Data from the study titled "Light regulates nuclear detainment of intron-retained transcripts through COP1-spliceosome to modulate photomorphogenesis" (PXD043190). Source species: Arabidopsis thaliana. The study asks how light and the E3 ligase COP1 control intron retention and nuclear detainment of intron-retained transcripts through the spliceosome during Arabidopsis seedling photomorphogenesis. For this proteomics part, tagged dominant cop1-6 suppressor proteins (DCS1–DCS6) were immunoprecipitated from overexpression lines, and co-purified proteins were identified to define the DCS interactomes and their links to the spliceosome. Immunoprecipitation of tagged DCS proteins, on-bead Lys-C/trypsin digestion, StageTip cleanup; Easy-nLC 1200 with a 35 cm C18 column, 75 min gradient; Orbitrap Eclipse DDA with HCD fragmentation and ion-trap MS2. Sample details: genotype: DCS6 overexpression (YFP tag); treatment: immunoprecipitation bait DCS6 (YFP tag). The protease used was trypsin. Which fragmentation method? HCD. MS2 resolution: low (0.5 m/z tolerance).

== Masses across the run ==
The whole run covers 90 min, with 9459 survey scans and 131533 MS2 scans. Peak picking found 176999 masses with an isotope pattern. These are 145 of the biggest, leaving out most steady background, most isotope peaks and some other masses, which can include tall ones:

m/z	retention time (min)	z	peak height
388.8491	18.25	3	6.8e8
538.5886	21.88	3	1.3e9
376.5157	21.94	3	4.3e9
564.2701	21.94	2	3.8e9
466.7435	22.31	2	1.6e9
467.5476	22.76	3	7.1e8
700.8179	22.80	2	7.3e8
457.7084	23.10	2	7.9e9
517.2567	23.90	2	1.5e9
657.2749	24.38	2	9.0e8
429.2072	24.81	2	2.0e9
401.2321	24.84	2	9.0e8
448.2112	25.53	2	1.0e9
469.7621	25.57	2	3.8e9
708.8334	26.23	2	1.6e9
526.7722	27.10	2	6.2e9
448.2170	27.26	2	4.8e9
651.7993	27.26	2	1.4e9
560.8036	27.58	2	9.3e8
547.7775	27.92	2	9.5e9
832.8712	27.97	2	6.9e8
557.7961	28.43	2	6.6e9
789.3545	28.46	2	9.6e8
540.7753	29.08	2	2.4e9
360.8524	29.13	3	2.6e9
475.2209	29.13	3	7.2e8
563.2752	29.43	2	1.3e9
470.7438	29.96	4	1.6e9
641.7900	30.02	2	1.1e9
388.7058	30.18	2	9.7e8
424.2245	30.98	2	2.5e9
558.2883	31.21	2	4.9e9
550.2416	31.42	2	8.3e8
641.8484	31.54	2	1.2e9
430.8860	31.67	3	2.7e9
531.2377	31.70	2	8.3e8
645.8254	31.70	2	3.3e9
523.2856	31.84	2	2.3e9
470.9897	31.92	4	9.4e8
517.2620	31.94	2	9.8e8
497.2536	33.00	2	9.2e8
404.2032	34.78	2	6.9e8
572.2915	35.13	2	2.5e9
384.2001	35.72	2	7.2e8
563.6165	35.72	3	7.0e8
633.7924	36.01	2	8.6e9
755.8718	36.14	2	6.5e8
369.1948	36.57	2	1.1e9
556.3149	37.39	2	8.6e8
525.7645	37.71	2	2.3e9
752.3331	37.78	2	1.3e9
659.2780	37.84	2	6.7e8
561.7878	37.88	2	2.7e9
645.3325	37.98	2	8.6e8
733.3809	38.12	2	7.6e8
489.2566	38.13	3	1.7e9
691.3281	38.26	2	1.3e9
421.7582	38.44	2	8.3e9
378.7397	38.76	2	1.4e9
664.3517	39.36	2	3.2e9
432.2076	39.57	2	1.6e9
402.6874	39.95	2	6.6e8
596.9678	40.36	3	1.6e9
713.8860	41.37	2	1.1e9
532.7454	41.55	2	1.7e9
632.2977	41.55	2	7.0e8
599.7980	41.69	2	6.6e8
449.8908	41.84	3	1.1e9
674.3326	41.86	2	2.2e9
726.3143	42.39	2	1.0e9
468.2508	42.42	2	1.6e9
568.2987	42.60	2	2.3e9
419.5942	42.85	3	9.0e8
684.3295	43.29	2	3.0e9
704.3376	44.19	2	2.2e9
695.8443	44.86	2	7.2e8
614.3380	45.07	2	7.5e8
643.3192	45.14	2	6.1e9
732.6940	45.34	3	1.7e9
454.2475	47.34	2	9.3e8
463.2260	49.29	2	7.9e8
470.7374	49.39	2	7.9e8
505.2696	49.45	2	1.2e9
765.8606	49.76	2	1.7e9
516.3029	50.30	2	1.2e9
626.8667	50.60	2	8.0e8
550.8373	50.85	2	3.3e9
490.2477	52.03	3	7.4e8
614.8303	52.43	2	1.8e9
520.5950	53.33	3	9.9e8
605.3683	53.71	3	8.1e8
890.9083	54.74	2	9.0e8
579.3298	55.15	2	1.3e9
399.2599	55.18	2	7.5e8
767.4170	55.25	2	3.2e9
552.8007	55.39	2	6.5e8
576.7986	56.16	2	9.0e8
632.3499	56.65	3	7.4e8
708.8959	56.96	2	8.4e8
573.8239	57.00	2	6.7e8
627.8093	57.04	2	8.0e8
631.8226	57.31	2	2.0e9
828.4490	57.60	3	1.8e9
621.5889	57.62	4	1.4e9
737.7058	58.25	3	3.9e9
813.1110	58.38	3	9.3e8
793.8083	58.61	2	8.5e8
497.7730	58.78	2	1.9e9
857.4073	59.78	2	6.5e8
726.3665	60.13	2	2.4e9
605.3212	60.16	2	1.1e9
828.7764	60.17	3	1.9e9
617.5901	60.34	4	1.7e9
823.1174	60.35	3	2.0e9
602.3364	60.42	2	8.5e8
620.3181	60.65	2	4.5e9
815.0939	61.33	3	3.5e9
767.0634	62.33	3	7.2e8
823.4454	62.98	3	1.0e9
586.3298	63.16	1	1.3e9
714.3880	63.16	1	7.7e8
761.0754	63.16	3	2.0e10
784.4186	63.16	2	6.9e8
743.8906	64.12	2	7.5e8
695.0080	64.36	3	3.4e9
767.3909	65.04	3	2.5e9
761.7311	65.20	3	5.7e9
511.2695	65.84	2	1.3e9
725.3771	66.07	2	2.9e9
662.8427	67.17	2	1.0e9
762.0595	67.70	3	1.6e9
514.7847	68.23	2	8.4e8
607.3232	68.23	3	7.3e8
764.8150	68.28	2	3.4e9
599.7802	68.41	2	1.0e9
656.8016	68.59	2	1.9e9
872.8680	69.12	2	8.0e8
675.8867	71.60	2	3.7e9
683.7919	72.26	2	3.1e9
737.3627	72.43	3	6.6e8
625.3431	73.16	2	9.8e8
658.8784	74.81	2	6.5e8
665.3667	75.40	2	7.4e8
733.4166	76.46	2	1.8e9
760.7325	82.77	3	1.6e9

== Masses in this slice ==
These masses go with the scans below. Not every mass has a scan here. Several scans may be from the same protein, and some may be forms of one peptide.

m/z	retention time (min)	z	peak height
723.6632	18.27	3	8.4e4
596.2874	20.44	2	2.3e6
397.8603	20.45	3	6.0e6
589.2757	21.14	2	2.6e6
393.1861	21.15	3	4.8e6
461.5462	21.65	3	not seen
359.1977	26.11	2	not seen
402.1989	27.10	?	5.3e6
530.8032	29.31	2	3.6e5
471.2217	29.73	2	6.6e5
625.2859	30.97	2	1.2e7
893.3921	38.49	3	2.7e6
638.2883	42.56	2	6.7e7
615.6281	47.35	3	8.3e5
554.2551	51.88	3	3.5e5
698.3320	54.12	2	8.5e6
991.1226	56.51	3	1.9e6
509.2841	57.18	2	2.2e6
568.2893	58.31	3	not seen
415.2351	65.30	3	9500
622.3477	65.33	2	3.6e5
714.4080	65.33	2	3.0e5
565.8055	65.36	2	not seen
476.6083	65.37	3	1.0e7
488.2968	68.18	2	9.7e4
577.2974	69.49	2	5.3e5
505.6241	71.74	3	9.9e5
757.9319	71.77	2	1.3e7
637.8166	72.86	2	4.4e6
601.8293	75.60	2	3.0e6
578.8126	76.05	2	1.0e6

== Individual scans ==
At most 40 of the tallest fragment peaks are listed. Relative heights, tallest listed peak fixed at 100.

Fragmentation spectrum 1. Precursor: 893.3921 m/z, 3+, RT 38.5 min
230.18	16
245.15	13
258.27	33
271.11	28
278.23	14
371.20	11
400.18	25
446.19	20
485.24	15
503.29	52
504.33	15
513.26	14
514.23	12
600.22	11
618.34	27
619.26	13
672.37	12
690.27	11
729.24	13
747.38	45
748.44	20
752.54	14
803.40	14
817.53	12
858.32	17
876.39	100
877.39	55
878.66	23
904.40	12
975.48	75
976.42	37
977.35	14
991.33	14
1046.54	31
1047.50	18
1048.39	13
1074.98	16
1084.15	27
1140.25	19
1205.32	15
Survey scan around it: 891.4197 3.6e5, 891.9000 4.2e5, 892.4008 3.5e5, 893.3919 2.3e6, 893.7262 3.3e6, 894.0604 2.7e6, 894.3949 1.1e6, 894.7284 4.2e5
Leading candidate: AAQELSETKEDGEDEAVEEDGPAMK
Estimated confidence: 0.99
Protein: Coiled-coil domain-containing protein 12 (At3g05070, A0A384KZN9)
Peak annotations: 278.23: y2, 446.19: y4, 503.29: y5, 618.34: y6, 747.38: y7, 876.39: y8, 975.48: y9, 1046.54: y10, 1140.25: y21++, 803.40: y22+++, 271.11: b3, 400.18: b4, 513.26: b5, 752.54: b14++, 485.24: y5-H2O, 858.32: y8-H2O, 600.22: b6 or y6-H2O, 504.33: y5 iso1, 619.26: y6 iso1, 748.44: y7 iso1, 877.39: y8 iso1, 976.42: y9 iso1, 1047.50: y10 iso1

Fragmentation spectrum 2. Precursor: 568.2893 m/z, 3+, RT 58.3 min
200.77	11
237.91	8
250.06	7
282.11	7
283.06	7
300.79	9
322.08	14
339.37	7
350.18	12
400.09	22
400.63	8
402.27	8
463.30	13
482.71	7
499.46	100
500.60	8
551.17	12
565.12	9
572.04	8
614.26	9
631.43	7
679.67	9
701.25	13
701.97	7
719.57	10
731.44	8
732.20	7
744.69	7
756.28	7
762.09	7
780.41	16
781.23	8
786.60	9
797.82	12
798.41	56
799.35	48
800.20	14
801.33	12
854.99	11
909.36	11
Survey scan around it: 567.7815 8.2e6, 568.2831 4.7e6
Leading candidate: YWLSVGAQPSDPVQR
Estimated confidence: 0.99
Protein: Small ribosomal subunit protein bS16m/bS16c (RPS16-2, Q9LTS6)
Peak annotations: 402.27: y3, 614.26: y5, 798.41: y7, 400.09: y7++, 350.18: b2, 463.30: b3, 780.41: y7-H2O, 631.43: b5-H2O, 322.08: a2, 499.46: y9++ or y4, 701.25: y6 or b13++, 781.23: y7-H2O iso1

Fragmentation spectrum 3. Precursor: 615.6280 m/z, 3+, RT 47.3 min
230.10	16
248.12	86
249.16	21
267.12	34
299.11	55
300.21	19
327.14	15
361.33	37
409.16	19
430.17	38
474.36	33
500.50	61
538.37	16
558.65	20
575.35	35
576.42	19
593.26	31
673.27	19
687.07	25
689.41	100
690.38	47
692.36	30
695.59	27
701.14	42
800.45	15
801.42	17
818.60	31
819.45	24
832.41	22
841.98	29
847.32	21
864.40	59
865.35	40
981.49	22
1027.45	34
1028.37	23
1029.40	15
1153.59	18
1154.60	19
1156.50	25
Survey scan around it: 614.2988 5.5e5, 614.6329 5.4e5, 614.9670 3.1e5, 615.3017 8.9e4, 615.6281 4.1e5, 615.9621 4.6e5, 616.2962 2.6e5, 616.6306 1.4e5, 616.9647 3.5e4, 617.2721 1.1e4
Leading candidate: YYEHVGDYENTLITK
Estimated confidence: 0.99
Protein: Phosphatidylinositol 4-phosphate 5-kinase 8 (PIP5K8, Q8RY89)
Peak annotations: 248.12: y2, 361.33: y3, 474.36: y4, 575.35: y5, 689.41: y6, 818.60: y7, 981.49: y8, 1153.59: y10, 695.59: y12++, 327.14: b2, 593.26: b4, 692.36: b5, 864.40: b7, 1027.45: b8, 1156.50: b9, 230.10: y2-H2O, 800.45: y7-H2O, 801.42: y7-NH3, 832.41: y14-H2O++, 299.11: a2, 690.38: y6 iso1, 865.35: b7 iso1, 1028.37: b8 iso1

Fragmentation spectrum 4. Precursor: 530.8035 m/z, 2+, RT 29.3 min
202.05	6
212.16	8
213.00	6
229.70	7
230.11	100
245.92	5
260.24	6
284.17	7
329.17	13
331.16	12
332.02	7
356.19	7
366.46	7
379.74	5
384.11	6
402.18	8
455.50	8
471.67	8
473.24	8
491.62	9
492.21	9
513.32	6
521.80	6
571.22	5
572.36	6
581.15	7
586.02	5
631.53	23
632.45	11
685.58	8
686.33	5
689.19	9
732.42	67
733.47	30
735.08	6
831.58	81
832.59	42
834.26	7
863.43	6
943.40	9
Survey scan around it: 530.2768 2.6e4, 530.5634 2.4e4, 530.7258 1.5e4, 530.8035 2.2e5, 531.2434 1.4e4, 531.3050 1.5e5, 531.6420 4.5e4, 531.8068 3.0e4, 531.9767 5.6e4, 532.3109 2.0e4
Leading candidate: TQVTTGAAAIK
Estimated confidence: 0.99
Protein: rRNA processing protein-like protein (C24_LOCUS26261, A0A5S9YGQ0)
Peak annotations: 260.24: y2, 331.16: y3, 473.24: y5, 631.53: y7, 732.42: y8, 831.58: y9, 230.11: b2, 329.17: b3, 384.11: y4-H2O, 212.16: b2-H2O, 571.22: b6-NH3, 202.05: a2, 402.18: y4 or a4, 521.80: prec-H2O++, 632.45: y7 iso1, 733.47: y8 iso1, 832.59: y9 iso1

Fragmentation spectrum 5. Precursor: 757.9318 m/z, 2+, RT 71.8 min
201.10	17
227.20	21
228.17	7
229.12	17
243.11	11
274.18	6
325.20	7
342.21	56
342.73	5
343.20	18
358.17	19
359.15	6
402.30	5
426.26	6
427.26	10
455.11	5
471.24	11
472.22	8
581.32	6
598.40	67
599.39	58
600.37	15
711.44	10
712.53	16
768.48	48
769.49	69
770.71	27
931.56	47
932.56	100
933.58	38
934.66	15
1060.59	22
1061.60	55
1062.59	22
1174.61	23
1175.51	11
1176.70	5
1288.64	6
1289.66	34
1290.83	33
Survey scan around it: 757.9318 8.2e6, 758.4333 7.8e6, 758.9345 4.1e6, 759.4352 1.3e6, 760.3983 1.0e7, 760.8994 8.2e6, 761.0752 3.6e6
Leading candidate: LLDLEYGLPVQVR
Estimated confidence: 0.99
Protein: Zinc finger CCCH domain-containing protein 4 (At1g07360, Q9LNV5) (or a close relative)
Peak annotations: 274.18: y2, 402.30: y3, 598.40: y5, 711.44: y6, 768.48: y7, 931.56: y8, 1060.59: y9, 1288.64: y11, 227.20: b2, 342.21: b3, 455.11: b4, 581.32: y5-NH3, 325.20: b3-NH3, 427.26: a4

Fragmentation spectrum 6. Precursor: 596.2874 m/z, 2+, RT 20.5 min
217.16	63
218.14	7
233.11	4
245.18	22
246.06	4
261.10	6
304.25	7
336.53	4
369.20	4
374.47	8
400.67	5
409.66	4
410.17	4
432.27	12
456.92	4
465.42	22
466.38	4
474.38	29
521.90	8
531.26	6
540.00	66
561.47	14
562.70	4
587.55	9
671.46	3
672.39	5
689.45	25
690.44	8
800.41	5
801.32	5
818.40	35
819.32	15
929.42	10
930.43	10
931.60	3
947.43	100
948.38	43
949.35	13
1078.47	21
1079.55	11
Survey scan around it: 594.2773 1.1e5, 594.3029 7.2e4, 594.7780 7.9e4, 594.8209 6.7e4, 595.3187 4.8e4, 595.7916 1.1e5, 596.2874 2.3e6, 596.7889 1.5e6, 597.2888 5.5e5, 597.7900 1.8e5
Leading candidate: LMEEQEKER
Estimated confidence: 0.99
Protein: Coiled-coil domain-containing protein 12 (At3g05070, A0A384KZN9)
Peak annotations: 304.25: y2, 432.27: y3, 561.47: y4, 689.45: y5, 818.40: y6, 409.66: y6++, 947.43: y7, 474.38: y7++, 1078.47: y8, 540.00: y8++, 245.18: b2, 374.47: b3, 671.46: y5-H2O, 672.39: y5-NH3, 800.41: y6-H2O, 929.42: y7-H2O, 465.42: y7-H2O++, 217.16: a2, 587.55: prec-H2O++, 690.44: y5 iso1, 819.32: y6 iso1, 948.38: y7 iso1, 1079.55: y8 iso1

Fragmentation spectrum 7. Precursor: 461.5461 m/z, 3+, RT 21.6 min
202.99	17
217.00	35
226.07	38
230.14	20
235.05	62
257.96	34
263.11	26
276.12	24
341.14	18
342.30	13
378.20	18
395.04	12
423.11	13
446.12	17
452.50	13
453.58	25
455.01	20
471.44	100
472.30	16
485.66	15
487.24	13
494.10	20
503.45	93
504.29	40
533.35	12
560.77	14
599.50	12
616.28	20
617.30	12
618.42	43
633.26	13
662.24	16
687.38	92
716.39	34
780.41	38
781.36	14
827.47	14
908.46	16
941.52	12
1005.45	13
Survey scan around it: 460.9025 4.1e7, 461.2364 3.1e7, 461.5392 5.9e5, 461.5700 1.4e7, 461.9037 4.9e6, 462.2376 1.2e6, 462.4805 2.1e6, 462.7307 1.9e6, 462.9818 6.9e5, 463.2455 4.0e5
Leading candidate: FDDPQTQKEM[Oxidation]K
Estimated confidence: 0.99
Protein: Heat shock 70 kDa protein 9, mitochondrial (HSP70-9, Q8GUM2) (or a close relative)
Peak annotations: 423.11: y3, 780.41: y6, 908.46: y7, 455.01: y7++, 1005.45: y8, 503.45: y8++, 560.77: y9++, 618.42: y10++, 263.11: b2, 378.20: b3, 533.35: y4-H2O, 235.05: a2, 276.12: y2-H2O or y4++, 781.36: y6 iso1

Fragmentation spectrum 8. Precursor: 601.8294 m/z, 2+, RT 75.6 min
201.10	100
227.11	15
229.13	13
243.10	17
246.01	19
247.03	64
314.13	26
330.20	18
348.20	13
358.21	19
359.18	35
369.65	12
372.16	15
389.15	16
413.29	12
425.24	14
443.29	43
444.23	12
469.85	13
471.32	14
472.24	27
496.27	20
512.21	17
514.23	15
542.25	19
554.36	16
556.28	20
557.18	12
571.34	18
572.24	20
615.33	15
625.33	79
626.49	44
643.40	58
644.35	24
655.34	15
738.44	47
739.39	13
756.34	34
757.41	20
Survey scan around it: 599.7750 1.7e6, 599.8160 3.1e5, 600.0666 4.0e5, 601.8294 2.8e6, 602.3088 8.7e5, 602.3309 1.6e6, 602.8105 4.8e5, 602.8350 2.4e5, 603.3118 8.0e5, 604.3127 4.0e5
Leading candidate: SIIEEALVTVE
Estimated confidence: 0.99
Protein: Probable plastid-lipid-associated protein 10, chloroplastic (PAP10, Q8W4F1)
Peak annotations: 247.03: y2, 348.20: y3, 201.10: b2, 314.13: b3, 443.29: b4, 572.24: b5, 643.40: b6, 756.34: b7, 542.25: y5-H2O, 425.24: b4-H2O, 625.33: b6-H2O, 738.44: b7-H2O, 615.33: a6, 444.23: b4 iso1, 644.35: b6 iso1, 739.39: b7-H2O iso1, 757.41: b7 iso1

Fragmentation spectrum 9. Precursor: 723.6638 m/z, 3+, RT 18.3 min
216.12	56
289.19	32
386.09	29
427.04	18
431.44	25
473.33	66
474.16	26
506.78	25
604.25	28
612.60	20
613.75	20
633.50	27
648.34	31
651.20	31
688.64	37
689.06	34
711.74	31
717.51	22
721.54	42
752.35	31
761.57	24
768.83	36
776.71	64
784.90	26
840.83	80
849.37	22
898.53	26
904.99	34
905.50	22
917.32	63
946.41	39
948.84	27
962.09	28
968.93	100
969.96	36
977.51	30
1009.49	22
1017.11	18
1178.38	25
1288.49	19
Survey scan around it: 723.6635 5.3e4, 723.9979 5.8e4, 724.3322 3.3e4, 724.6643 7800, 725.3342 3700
Leading candidate: SQQQQQHQTESEEQPSAAK
Estimated confidence: 0.90
Protein: Growth-regulating factor 3 (GRF3, Q9SJR5)
Peak annotations: 289.19: y3, 473.33: y5, 946.41: y9, 721.54: y13++, 977.51: y17++, 216.12: b2, 612.60: b10++, 784.90: b13++, 474.16: y5 iso1

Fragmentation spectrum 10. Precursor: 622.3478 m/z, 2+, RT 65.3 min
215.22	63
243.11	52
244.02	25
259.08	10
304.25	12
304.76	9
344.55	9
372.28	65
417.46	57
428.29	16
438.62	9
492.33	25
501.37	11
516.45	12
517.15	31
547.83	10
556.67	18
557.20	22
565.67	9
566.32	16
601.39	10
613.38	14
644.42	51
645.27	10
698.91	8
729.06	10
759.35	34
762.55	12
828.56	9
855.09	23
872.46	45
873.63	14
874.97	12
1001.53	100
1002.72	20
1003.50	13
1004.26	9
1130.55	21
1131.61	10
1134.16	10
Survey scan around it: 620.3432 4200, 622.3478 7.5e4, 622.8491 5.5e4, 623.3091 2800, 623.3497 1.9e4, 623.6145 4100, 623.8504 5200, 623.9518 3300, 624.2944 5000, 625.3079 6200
Leading candidate: IEELDKVIER
Estimated confidence: 0.99
Protein: Exocyst complex component SEC3A (SEC3A, Q9SX85) (or a close relative)
Peak annotations: 304.25: y2, 417.46: y3, 516.45: y4, 644.42: y5, 759.35: y6, 872.46: y7, 1001.53: y8, 501.37: y8++, 1130.55: y9, 243.11: b2, 372.28: b3, 215.22: a2, 613.38: prec-H2O++, 645.27: y5 iso1, 873.63: y7 iso1, 1002.72: y8 iso1, 1131.61: y9 iso1

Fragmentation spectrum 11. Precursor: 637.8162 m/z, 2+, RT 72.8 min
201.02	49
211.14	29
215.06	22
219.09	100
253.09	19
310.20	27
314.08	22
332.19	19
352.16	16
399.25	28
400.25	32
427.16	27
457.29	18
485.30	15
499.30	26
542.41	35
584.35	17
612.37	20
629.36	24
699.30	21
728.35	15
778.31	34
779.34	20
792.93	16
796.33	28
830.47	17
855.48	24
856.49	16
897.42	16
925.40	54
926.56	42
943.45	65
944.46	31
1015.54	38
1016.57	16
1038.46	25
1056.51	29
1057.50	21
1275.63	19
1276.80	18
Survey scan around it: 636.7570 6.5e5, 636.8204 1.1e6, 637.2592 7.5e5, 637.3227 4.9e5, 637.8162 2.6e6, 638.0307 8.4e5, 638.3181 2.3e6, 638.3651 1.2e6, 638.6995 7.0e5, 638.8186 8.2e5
Leading candidate: ESDLVDHFISL
Estimated confidence: 0.99
Protein: Serine/threonine-protein phosphatase 2A 65 kDa regulatory subunit A beta isoform (PP2AA2, Q38950)
Peak annotations: 219.09: y2, 332.19: y3, 830.47: y7, 943.45: y8, 796.33: b7, 1056.51: b9, 314.08: b3-H2O, 427.16: b4-H2O, 778.31: b7-H2O, 925.40: b8-H2O, 1038.46: b9-H2O, 779.34: b7-H2O iso1, 944.46: y8 iso1, 1057.50: b9 iso1

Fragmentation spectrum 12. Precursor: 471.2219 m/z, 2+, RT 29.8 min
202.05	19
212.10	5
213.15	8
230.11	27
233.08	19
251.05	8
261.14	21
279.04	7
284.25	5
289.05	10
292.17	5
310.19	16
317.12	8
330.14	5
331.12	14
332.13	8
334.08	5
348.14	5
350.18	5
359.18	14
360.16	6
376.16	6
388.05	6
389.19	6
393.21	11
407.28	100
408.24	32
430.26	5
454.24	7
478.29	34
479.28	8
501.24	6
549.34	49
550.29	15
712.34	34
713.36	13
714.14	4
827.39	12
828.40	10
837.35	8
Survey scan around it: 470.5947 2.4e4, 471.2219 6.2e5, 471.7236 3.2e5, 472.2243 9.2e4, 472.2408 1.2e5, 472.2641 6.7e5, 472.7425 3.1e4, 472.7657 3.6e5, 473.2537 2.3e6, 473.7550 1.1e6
Leading candidate: NDYAAPYK
Estimated confidence: 0.99
Protein: hypothetical protein (AT9943_LOCUS5020, A0A7G2E4G7)
Peak annotations: 310.19: y2, 407.28: y3, 478.29: y4, 549.34: y5, 712.34: y6, 827.39: y7, 230.11: b2, 393.21: b3, 292.17: y2-H2O, 389.19: y3-H2O, 212.10: b2-H2O, 213.15: b2-NH3, 376.16: b3-NH3, 202.05: a2, 408.24: y3 iso1, 479.28: y4 iso1, 550.29: y5 iso1, 713.36: y6 iso1

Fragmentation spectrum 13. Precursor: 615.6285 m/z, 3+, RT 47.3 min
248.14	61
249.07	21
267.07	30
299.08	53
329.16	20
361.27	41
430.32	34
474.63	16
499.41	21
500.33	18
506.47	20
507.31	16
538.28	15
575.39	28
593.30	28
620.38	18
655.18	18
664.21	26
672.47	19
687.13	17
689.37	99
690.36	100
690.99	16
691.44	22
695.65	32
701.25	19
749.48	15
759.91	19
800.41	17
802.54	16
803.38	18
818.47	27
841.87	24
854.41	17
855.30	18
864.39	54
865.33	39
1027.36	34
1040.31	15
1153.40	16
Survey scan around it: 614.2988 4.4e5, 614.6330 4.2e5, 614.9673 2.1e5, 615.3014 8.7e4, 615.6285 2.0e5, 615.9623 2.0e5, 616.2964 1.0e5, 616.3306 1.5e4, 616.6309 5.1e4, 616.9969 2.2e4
The same precursor as scan 3 and at about the same time. The peaks in common include scan 3's b7, b8, y2, y3, y5, y6, y7 and y12++.
Leading candidate: YYEHVGDYENTLITK
Estimated confidence: 0.99
Protein: Phosphatidylinositol 4-phosphate 5-kinase 8 (PIP5K8, Q8RY89)
Peak annotations: 248.14: y2, 361.27: y3, 575.39: y5, 689.37: y6, 818.47: y7, 695.65: y12++, 759.91: y13++, 593.30: b4, 749.48: b6, 864.39: b7, 1027.36: b8, 672.47: y6-NH3, 299.08: a2

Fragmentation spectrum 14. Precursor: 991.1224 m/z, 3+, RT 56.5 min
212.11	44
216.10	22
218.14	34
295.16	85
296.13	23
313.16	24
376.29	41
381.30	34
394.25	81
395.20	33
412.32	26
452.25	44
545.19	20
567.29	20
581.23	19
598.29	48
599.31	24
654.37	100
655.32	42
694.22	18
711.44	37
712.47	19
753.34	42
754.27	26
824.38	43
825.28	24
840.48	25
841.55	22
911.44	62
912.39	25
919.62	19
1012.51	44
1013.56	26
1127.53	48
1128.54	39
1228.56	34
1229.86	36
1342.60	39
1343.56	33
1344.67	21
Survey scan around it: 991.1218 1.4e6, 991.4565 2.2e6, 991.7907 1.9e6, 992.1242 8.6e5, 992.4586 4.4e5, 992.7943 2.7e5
Leading candidate: NPTVWLEGSTGSSQNANTDTSAVSDAYAK
Estimated confidence: 0.99
Protein: Exocyst complex component SEC3A (SEC3A, Q9SX85) (or a close relative)
Peak annotations: 218.14: y2, 381.30: y3, 452.25: y4, 567.29: y5, 654.37: y6, 753.34: y7, 824.38: y8, 911.44: y9, 1012.51: y10, 1127.53: y11, 1228.56: y12, 1342.60: y13, 212.11: b2, 313.16: b3, 412.32: b4, 598.29: b5, 711.44: b6, 840.48: b7, 295.16: b3-H2O, 394.25: b4-H2O, 581.23: b5-NH3, 599.31: b5 iso1, 655.32: y6 iso1, 712.47: b6 iso1, 754.27: y7 iso1, 825.28: y8 iso1, 912.39: y9 iso1, 1013.56: y10 iso1, 1128.54: y11 iso1, 1343.56: y13 iso1

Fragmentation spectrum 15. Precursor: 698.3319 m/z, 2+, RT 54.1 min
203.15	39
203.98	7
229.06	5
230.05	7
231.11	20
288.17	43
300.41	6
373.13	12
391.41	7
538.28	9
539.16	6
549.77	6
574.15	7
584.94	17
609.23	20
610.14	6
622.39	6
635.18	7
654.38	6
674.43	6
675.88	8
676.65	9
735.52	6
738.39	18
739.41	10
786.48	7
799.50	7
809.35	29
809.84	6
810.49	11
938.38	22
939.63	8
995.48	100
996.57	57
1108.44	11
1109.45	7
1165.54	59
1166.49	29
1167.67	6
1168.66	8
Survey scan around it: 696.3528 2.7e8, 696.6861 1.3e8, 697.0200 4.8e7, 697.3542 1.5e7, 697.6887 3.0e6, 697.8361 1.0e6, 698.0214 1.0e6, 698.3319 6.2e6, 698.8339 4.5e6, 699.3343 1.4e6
Leading candidate: VMGIGEAEAFSER
Estimated confidence: 0.99
Protein: Exocyst complex component SEC3A (SEC3A, Q9SX85)
Peak annotations: 538.28: y4, 609.23: y5, 738.39: y6, 809.35: y7, 938.38: y8, 995.48: y9, 1108.44: y10, 1165.54: y11, 231.11: b2, 288.17: b3, 203.15: a2, 373.13: y3-H2O or a4, 610.14: y5 iso1, 739.41: y6 iso1, 996.57: y9 iso1, 1109.45: y10 iso1, 1166.49: y11 iso1

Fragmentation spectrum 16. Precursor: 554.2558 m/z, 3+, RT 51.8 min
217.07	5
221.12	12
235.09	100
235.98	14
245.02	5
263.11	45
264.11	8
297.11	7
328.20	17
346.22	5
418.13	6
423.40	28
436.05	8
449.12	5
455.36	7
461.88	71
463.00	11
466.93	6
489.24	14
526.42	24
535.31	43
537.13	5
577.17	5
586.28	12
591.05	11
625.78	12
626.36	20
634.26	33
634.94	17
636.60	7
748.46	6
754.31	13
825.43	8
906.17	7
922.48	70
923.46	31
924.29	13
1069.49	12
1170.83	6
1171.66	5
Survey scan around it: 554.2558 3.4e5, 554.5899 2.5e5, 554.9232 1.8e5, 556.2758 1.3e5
Leading candidate: DFMPTFPAQHAQDR
Estimated confidence: 0.99
Protein: cyclin-dependent kinase (At1g67580/F12B7.13, Q8W4K9)
Peak annotations: 418.13: y3, 489.24: y4, 626.36: y5, 754.31: y6, 825.43: y7, 922.48: y8, 461.88: y8++, 1069.49: y9, 535.31: y9++, 586.28: y10++, 634.26: y11++, 423.40: y11+++, 466.93: y12+++, 263.11: b2, 526.42: y9-H2O++, 235.09: a2, 625.78: y11-NH3++ or y11-H2O++, 923.46: y8 iso1

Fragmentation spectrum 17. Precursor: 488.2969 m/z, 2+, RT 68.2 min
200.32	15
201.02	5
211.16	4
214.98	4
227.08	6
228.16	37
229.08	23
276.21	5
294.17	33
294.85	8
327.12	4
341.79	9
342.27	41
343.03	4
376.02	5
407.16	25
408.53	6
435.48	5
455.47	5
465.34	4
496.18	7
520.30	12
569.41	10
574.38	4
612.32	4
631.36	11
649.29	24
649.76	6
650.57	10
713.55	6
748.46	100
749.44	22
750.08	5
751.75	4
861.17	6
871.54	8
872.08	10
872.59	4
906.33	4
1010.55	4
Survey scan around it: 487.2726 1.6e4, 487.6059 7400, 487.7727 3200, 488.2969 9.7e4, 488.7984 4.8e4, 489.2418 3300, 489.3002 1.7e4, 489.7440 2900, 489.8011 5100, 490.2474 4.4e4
Leading candidate: NIVEIIFK
Estimated confidence: 0.99
Protein: hypothetical protein (AT9943_LOCUS5586, A0A7G2E4U1)
Peak annotations: 294.17: y2, 407.16: y3, 520.30: y4, 649.29: y5, 748.46: y6, 228.16: b2, 327.12: b3, 569.41: b5, 276.21: y2-H2O, 631.36: y5-H2O, 211.16: b2-NH3, 200.32: a2, 749.44: y6 iso1

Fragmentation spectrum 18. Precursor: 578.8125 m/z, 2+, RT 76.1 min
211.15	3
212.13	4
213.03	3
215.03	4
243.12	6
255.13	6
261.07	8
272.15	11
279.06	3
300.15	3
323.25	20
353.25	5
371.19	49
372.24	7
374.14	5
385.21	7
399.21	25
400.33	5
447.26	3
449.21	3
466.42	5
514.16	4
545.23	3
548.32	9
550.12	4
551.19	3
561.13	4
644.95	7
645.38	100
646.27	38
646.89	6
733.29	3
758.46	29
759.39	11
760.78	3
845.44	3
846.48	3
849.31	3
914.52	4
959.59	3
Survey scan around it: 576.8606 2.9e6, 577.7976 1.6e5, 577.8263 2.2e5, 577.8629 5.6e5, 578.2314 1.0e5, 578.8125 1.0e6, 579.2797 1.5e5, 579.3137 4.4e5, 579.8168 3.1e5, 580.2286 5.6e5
Leading candidate: [Gln->pyro-Glu]-QMGVLPYIPR
Estimated confidence: 0.99
Protein: Exocyst complex component SEC3A (SEC3A, Q9SX85) (or a close relative)
Peak annotations: 385.21: y3, 548.32: y4, 645.38: y5, 323.25: y5++, 758.46: y6, 914.52: y8, 243.12: b2, 300.15: b3, 399.21: b4, 255.13: y2-NH3, 215.03: a2, 371.19: a4, 272.15: y2 or a3, 400.33: b4 iso1, 646.27: y5 iso1, 759.39: y6 iso1

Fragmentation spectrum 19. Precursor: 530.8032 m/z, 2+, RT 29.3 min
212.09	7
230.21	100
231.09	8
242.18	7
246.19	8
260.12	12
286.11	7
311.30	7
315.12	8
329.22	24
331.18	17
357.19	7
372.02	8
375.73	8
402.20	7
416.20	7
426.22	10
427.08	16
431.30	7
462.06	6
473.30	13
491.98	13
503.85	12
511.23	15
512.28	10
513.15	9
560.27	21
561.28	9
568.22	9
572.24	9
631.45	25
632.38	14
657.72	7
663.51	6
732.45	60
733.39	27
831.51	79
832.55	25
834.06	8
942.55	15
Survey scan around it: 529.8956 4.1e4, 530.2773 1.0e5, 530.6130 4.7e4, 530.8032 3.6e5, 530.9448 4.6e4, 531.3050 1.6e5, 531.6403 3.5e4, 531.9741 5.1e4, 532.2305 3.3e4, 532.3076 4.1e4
The same precursor as scan 4 and at about the same time. Recurring here: that scan's b2, b3, y2, y3, y5, y7, y8 and y9.
Leading candidate: TQVTTGAAAIK
Estimated confidence: 0.99
Protein: rRNA processing protein-like protein (C24_LOCUS26261, A0A5S9YGQ0)
Peak annotations: 260.12: y2, 331.18: y3, 473.30: y5, 631.45: y7, 732.45: y8, 831.51: y9, 416.20: y9++, 230.21: b2, 329.22: b3, 242.18: y2-H2O, 942.55: y10-NH3, 212.09: b2-H2O, 311.30: b3-H2O, 632.38: y7 iso1, 733.39: y8 iso1, 832.55: y9 iso1

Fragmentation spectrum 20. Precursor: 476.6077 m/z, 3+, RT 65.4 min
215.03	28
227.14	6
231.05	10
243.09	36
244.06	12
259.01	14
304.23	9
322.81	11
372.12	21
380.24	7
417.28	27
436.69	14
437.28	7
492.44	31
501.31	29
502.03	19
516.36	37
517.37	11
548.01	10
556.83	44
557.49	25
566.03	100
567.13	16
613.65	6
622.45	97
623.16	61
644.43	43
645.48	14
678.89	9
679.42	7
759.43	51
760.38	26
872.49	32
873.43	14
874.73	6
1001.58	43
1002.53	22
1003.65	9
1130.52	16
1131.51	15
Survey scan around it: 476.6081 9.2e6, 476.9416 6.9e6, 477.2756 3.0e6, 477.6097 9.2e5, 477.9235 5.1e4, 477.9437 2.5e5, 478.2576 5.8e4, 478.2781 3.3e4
Against scan 10, this peptide measures about 184.12 Da heavier. Shared peaks include scan 10's y3, y4, y5, y6, y7, y8, y8++ and y9.
Leading candidate: ALIEELDKVIER
Estimated confidence: 0.99
Protein: Exocyst complex component SEC3A (SEC3A, Q9SX85) (or a close relative)
Peak annotations: 304.23: y2, 417.28: y3, 516.36: y4, 259.01: y4++, 644.43: y5, 322.81: y5++, 759.43: y6, 380.24: y6++, 872.49: y7, 436.69: y7++, 1001.58: y8, 501.31: y8++, 1130.52: y9, 566.03: y9++, 622.45: y10++, 678.89: y11++, 492.44: y8-H2O++, 556.83: y9-H2O++, 613.65: y10-H2O++, 517.37: y4 iso1, 645.48: y5 iso1, 760.38: y6 iso1, 873.43: y7 iso1, 1002.53: y8 iso1

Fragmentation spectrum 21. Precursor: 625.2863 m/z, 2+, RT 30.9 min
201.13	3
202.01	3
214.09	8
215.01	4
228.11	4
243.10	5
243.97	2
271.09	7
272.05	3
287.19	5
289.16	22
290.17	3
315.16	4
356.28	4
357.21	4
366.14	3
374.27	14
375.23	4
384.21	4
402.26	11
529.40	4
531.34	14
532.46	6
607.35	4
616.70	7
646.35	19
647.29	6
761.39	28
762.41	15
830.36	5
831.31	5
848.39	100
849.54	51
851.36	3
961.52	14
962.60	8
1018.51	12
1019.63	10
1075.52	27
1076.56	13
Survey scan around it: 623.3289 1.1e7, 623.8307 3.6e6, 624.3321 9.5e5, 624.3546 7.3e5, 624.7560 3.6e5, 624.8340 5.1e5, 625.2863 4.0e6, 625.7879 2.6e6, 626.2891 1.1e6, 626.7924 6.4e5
Leading candidate: SSGGLSDDEINR
Estimated confidence: 0.99
Protein: Heat shock 70 kDa protein 9, mitochondrial (HSP70-9, Q8GUM2)
Peak annotations: 531.34: y4, 646.35: y5, 761.39: y6, 848.39: y7, 961.52: y8, 1018.51: y9, 214.09: b3-H2O, 271.09: b4-H2O, 384.21: b5-H2O, 374.27: a5, 289.16: b4 or y2, 402.26: b5 or y3, 1075.52: y10 or b11, 532.46: y4 iso1, 647.29: y5 iso1, 762.41: y6 iso1, 849.54: y7 iso1, 962.60: y8 iso1, 1019.63: y9 iso1

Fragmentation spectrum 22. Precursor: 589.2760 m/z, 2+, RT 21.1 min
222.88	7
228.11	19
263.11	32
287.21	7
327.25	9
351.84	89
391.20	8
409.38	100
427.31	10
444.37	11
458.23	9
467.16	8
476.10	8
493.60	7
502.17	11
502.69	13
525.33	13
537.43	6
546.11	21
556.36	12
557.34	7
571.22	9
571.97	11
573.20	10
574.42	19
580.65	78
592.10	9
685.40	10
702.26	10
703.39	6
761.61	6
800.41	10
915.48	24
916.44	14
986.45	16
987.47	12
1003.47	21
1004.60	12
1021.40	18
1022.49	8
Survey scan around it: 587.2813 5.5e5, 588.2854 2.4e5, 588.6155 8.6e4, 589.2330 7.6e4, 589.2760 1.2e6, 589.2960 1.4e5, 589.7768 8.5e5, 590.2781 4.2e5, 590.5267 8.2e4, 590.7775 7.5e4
Leading candidate: SSADDEELRR
Estimated confidence: 0.99
Protein: Exocyst complex component SEC3A (SEC3A, Q9SX85) (or a close relative)
Peak annotations: 444.37: y3, 702.26: y5, 351.84: y5++, 409.38: y6++, 467.16: y7++, 546.11: y9++, 476.10: b5, 427.31: y3-NH3, 556.36: y4-NH3, 685.40: y5-NH3, 800.41: y6-NH3, 915.48: y7-NH3, 228.11: b3-H2O, 458.23: b5-H2O, 502.17: y8++ or b9++, 986.45: b9-NH3 or y8-NH3, 1003.47: y8 or b9, 580.65: prec-H2O++, 916.44: y7-NH3 iso1

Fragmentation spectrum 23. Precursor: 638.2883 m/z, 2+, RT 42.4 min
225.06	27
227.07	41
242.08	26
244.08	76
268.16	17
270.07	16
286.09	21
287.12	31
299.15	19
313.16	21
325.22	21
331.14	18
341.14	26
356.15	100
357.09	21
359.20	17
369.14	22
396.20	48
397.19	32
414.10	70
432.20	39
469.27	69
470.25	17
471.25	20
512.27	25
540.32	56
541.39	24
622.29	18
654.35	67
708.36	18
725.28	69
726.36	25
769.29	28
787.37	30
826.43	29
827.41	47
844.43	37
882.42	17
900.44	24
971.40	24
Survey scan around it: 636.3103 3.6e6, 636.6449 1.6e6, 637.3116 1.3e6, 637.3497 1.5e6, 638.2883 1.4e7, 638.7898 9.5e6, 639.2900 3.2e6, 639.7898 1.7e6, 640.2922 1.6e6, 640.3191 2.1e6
Leading candidate: AGDSTPEELANAT
Estimated confidence: 0.99
Protein: Large ribosomal subunit protein eL13z (RPL13B, P41127) (or a close relative)
Peak annotations: 844.43: y8, 244.08: b3, 331.14: b4, 432.20: b5, 787.37: b8, 900.44: b9, 971.40: b10, 287.12: y3-H2O, 359.20: y4-NH3, 471.25: y5-H2O, 826.43: y8-H2O, 313.16: b4-H2O, 414.10: b5-H2O, 769.29: b8-H2O, 882.42: b9-H2O

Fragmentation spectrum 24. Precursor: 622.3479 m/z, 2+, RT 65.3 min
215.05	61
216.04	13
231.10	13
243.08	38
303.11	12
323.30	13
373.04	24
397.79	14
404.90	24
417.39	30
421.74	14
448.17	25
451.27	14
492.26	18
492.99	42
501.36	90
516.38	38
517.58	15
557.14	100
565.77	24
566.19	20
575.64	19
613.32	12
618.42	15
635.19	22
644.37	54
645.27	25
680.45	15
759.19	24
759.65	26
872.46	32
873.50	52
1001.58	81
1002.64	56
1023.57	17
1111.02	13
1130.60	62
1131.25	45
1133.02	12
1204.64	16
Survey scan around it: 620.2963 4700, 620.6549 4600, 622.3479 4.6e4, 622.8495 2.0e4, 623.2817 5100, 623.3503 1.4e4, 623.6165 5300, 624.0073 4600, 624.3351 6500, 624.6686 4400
The same precursor as scan 10 and at about the same time. Shared peaks include that scan's y3, y4, y5, y6, y7, y8, y8++ and y9.
Leading candidate: IEELDKVIER
Estimated confidence: 0.99
Protein: Exocyst complex component SEC3A (SEC3A, Q9SX85) (or a close relative)
Peak annotations: 417.39: y3, 516.38: y4, 644.37: y5, 759.65: y6, 872.46: y7, 1001.58: y8, 501.36: y8++, 1130.60: y9, 565.77: y9++, 243.08: b2, 215.05: a2, 613.32: prec-H2O++, 645.27: y5 iso1, 1002.64: y8 iso1

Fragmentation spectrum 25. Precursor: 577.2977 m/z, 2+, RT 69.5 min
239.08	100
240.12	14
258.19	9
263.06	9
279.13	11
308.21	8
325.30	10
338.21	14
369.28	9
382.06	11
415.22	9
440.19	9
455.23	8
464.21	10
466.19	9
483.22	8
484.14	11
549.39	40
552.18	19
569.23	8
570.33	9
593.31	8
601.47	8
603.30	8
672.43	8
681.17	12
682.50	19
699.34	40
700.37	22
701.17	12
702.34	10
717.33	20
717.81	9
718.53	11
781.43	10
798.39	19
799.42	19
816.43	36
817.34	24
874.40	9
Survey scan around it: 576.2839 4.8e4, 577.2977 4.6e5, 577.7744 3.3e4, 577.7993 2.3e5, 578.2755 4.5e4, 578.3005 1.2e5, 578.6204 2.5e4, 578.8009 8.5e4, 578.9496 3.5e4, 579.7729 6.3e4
Leading candidate: NPLGTSFVVGY
Estimated confidence: 0.99
Protein: Endoglucanase 10 (At1g75680, Q8LCP6)
Peak annotations: 239.08: y2, 338.21: y3, 325.30: b3, 483.22: b5, 570.33: b6, 717.33: b7, 816.43: b8, 308.21: b3-NH3, 466.19: b5-NH3, 699.34: b7-H2O, 798.39: b8-H2O, 799.42: b8-NH3, 455.23: a5, 817.34: b8 iso1

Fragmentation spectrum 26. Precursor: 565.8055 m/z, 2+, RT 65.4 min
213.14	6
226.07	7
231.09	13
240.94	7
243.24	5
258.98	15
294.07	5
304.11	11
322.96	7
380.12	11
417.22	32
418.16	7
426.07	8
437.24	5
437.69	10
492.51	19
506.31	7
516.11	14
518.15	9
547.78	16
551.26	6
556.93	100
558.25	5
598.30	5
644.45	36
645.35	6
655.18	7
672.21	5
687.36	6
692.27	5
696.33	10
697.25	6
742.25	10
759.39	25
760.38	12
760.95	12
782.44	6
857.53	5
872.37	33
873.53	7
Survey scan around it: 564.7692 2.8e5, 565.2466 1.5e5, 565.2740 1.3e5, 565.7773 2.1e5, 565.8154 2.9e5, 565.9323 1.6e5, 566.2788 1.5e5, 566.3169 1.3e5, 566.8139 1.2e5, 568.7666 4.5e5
Relative to scan 10, this peptide measures about 113.08 Da lighter. Recurring here: scan 10's y2, y3, y4, y5, y6 and y7. Shifted by that mass: scan 10's b3 to 258.98 (b2 here).
Leading candidate: EELDKVIER
Estimated confidence: 0.99
Protein: Exocyst complex component SEC3A (SEC3A, Q9SX85) (or a close relative)
Peak annotations: 304.11: y2, 417.22: y3, 516.11: y4, 644.45: y5, 322.96: y5++, 759.39: y6, 380.12: y6++, 872.37: y7, 258.98: b2, 742.25: y6-NH3, 492.51: y8-H2O++, 240.94: b2-H2O, 598.30: b5-NH3, 696.33: b6-H2O, 231.09: a2, 556.93: prec-H2O++, 418.16: y3 iso1, 645.35: y5 iso1, 760.38: y6 iso1, 873.53: y7 iso1

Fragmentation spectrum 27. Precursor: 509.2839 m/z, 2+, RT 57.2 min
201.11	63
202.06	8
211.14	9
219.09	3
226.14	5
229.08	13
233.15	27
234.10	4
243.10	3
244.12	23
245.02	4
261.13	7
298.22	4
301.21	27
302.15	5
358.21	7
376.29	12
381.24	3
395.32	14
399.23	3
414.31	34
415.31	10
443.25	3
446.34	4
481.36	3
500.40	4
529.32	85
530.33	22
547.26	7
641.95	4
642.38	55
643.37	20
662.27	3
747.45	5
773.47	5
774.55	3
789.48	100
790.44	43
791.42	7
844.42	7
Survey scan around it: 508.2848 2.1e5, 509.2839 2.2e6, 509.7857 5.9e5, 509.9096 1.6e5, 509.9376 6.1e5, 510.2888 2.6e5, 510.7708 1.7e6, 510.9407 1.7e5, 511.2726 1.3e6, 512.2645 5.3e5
Leading candidate: EVFIDLGPK
Estimated confidence: 0.99
Protein: cyclin-dependent kinase (At1g67580/F12B7.13, Q8W4K9)
Peak annotations: 244.12: y2, 301.21: y3, 414.31: y4, 529.32: y5, 642.38: y6, 789.48: y7, 395.32: y7++, 229.08: b2, 376.29: b3, 226.14: y2-H2O, 211.14: b2-H2O, 358.21: b3-H2O, 201.11: a2, 500.40: prec-H2O++, 415.31: y4 iso1, 530.33: y5 iso1, 643.37: y6 iso1, 790.44: y7 iso1

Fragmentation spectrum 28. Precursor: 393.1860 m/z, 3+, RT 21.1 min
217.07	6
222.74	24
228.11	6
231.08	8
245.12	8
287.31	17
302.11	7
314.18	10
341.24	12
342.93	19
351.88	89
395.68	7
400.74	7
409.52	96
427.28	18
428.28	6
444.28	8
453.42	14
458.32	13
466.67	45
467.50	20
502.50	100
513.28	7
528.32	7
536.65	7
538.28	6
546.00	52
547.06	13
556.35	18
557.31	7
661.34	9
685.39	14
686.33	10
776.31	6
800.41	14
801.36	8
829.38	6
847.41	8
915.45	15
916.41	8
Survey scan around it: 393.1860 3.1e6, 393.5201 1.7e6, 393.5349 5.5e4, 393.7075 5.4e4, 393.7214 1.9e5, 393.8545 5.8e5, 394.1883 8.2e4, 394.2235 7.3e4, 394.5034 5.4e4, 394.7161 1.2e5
The same neutral mass as scan 22, at another charge and at about the same time. Recurring here: that scan's y3, y5++, y6++, y7++ and y9++.
Leading candidate: SSADDEELRR
Estimated confidence: 0.99
Protein: Exocyst complex component SEC3A (SEC3A, Q9SX85) (or a close relative)
Peak annotations: 444.28: y3, 222.74: y3++, 287.31: y4++, 351.88: y5++, 409.52: y6++, 466.67: y7++, 546.00: y9++, 847.41: b8, 314.18: y2-NH3, 427.28: y3-NH3, 556.35: y4-NH3, 685.39: y5-NH3, 800.41: y6-NH3, 915.45: y7-NH3, 228.11: b3-H2O, 829.38: b8-H2O, 342.93: y5-H2O++ or b4-H2O, 502.50: y8++ or b9++, 428.28: y3-NH3 iso1, 557.31: y4-NH3 iso1, 801.36: y6-NH3 iso1, 916.41: y7-NH3 iso1

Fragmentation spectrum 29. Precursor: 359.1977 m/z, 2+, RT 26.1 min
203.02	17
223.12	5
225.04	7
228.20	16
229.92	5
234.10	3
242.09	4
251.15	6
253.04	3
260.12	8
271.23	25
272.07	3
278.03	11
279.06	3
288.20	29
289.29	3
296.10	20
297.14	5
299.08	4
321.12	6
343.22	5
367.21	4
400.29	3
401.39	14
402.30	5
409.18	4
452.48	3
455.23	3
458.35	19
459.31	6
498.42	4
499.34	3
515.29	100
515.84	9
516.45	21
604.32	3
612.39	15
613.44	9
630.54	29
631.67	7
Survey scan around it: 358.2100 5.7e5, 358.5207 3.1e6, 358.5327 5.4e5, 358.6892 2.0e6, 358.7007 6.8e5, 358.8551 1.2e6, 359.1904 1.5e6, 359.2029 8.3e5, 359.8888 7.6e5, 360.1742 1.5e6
Leading candidate: SDGGIIR
Estimated confidence: 0.99
Protein: Probable plastid-lipid-associated protein 10, chloroplastic (PAP10, Q8W4F1)
Peak annotations: 288.20: y2, 401.39: y3, 458.35: y4, 515.29: y5, 630.54: y6, 203.02: b2, 260.12: b3, 271.23: y2-NH3, 498.42: y5-NH3, 612.39: y6-H2O, 242.09: b3-H2O, 299.08: b4-H2O, 459.31: y4 iso1, 631.67: y6 iso1

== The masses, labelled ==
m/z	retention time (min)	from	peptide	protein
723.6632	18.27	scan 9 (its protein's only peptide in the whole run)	SQQQQQHQTESEEQPSAAK	GRF3 (rests on one peptide)
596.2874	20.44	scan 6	LMEEQEKER	Coiled-coil domain-containing protein 12 (A0A384KZN9)
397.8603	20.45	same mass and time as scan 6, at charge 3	LMEEQEKER	Coiled-coil domain-containing protein 12 (A0A384KZN9)
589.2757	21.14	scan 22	SSADDEELRR	SEC3A (or a close relative)
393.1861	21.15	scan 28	SSADDEELRR	SEC3A (or a close relative)
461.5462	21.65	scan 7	FDDPQTQKEM[Oxidation]K	HSP70-9 (or a close relative)
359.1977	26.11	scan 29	SDGGIIR	PAP10
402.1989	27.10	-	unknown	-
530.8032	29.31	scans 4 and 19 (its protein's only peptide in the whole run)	TQVTTGAAAIK	rRNA processing protein-like protein (A0A5S9YGQ0) (rests on one peptide)
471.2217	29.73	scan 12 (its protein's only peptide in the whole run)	NDYAAPYK	hypothetical protein (A0A7G2E4G7) (rests on one peptide)
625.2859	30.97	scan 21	SSGGLSDDEINR	HSP70-9
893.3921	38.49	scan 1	AAQELSETKEDGEDEAVEEDGPAMK	Coiled-coil domain-containing protein 12 (A0A384KZN9)
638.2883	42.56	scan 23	AGDSTPEELANAT	RPL13B (or a close relative)
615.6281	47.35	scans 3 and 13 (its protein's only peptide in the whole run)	YYEHVGDYENTLITK	PIP5K8 (rests on one peptide)
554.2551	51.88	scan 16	DFMPTFPAQHAQDR	cyclin-dependent kinase (Q8W4K9)
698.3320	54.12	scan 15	VMGIGEAEAFSER	SEC3A
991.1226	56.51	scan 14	NPTVWLEGSTGSSQNANTDTSAVSDAYAK	SEC3A (or a close relative)
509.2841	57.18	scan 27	EVFIDLGPK	cyclin-dependent kinase (Q8W4K9)
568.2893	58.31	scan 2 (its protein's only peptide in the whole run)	YWLSVGAQPSDPVQR	RPS16-2 (rests on one peptide)
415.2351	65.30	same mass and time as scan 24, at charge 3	IEELDKVIER	SEC3A (or a close relative)
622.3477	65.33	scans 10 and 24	IEELDKVIER	SEC3A (or a close relative)
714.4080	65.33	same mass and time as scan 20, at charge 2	ALIEELDKVIER	SEC3A (or a close relative)
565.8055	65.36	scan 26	EELDKVIER	SEC3A (or a close relative)
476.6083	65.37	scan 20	ALIEELDKVIER	SEC3A (or a close relative)
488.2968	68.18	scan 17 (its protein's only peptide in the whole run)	NIVEIIFK	hypothetical protein (A0A7G2E4U1) (rests on one peptide)
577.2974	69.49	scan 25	NPLGTSFVVGY	At1g75680
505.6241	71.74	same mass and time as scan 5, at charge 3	LLDLEYGLPVQVR	At1g07360 (or a close relative)
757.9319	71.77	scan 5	LLDLEYGLPVQVR	At1g07360 (or a close relative)
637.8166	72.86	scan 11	ESDLVDHFISL	PP2AA2
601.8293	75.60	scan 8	SIIEEALVTVE	PAP10
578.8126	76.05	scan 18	[Gln->pyro-Glu]-QMGVLPYIPR	SEC3A (or a close relative)

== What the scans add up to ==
- Scans 1 and 6: 2 peptides of Coiled-coil domain-containing protein 12 (At3g05070, A0A384KZN9). These scans cover residues 24-48 and 124-132 of its 144 residues.
- Scans 7 and 21: 2 peptides of Heat shock 70 kDa protein 9, mitochondrial (HSP70-9, Q8GUM2). These scans cover residues 127-137 and 547-558 of its 682 residues. 1 of the peptides could also come from a close relative.
- Scans 8 and 29: 2 peptides of Probable plastid-lipid-associated protein 10, chloroplastic (PAP10, Q8W4F1). These scans cover residues 86-96 and 151-157 of its 284 residues.
- Scans 10, 14, 15, 18, 20, 22, 24, 26 and 28: 7 peptides of Exocyst complex component SEC3A (SEC3A, Q9SX85). These scans cover residues 4-13, 218-230, 307-318, 482-510 and 671-680 of its 887 residues. 6 of the peptides could also come from a close relative.
- Scans 16 and 27: 2 peptides of cyclin-dependent kinase (At1g67580/F12B7.13, Q8W4K9). These scans cover residues 88-96 and 707-720 of its 752 residues.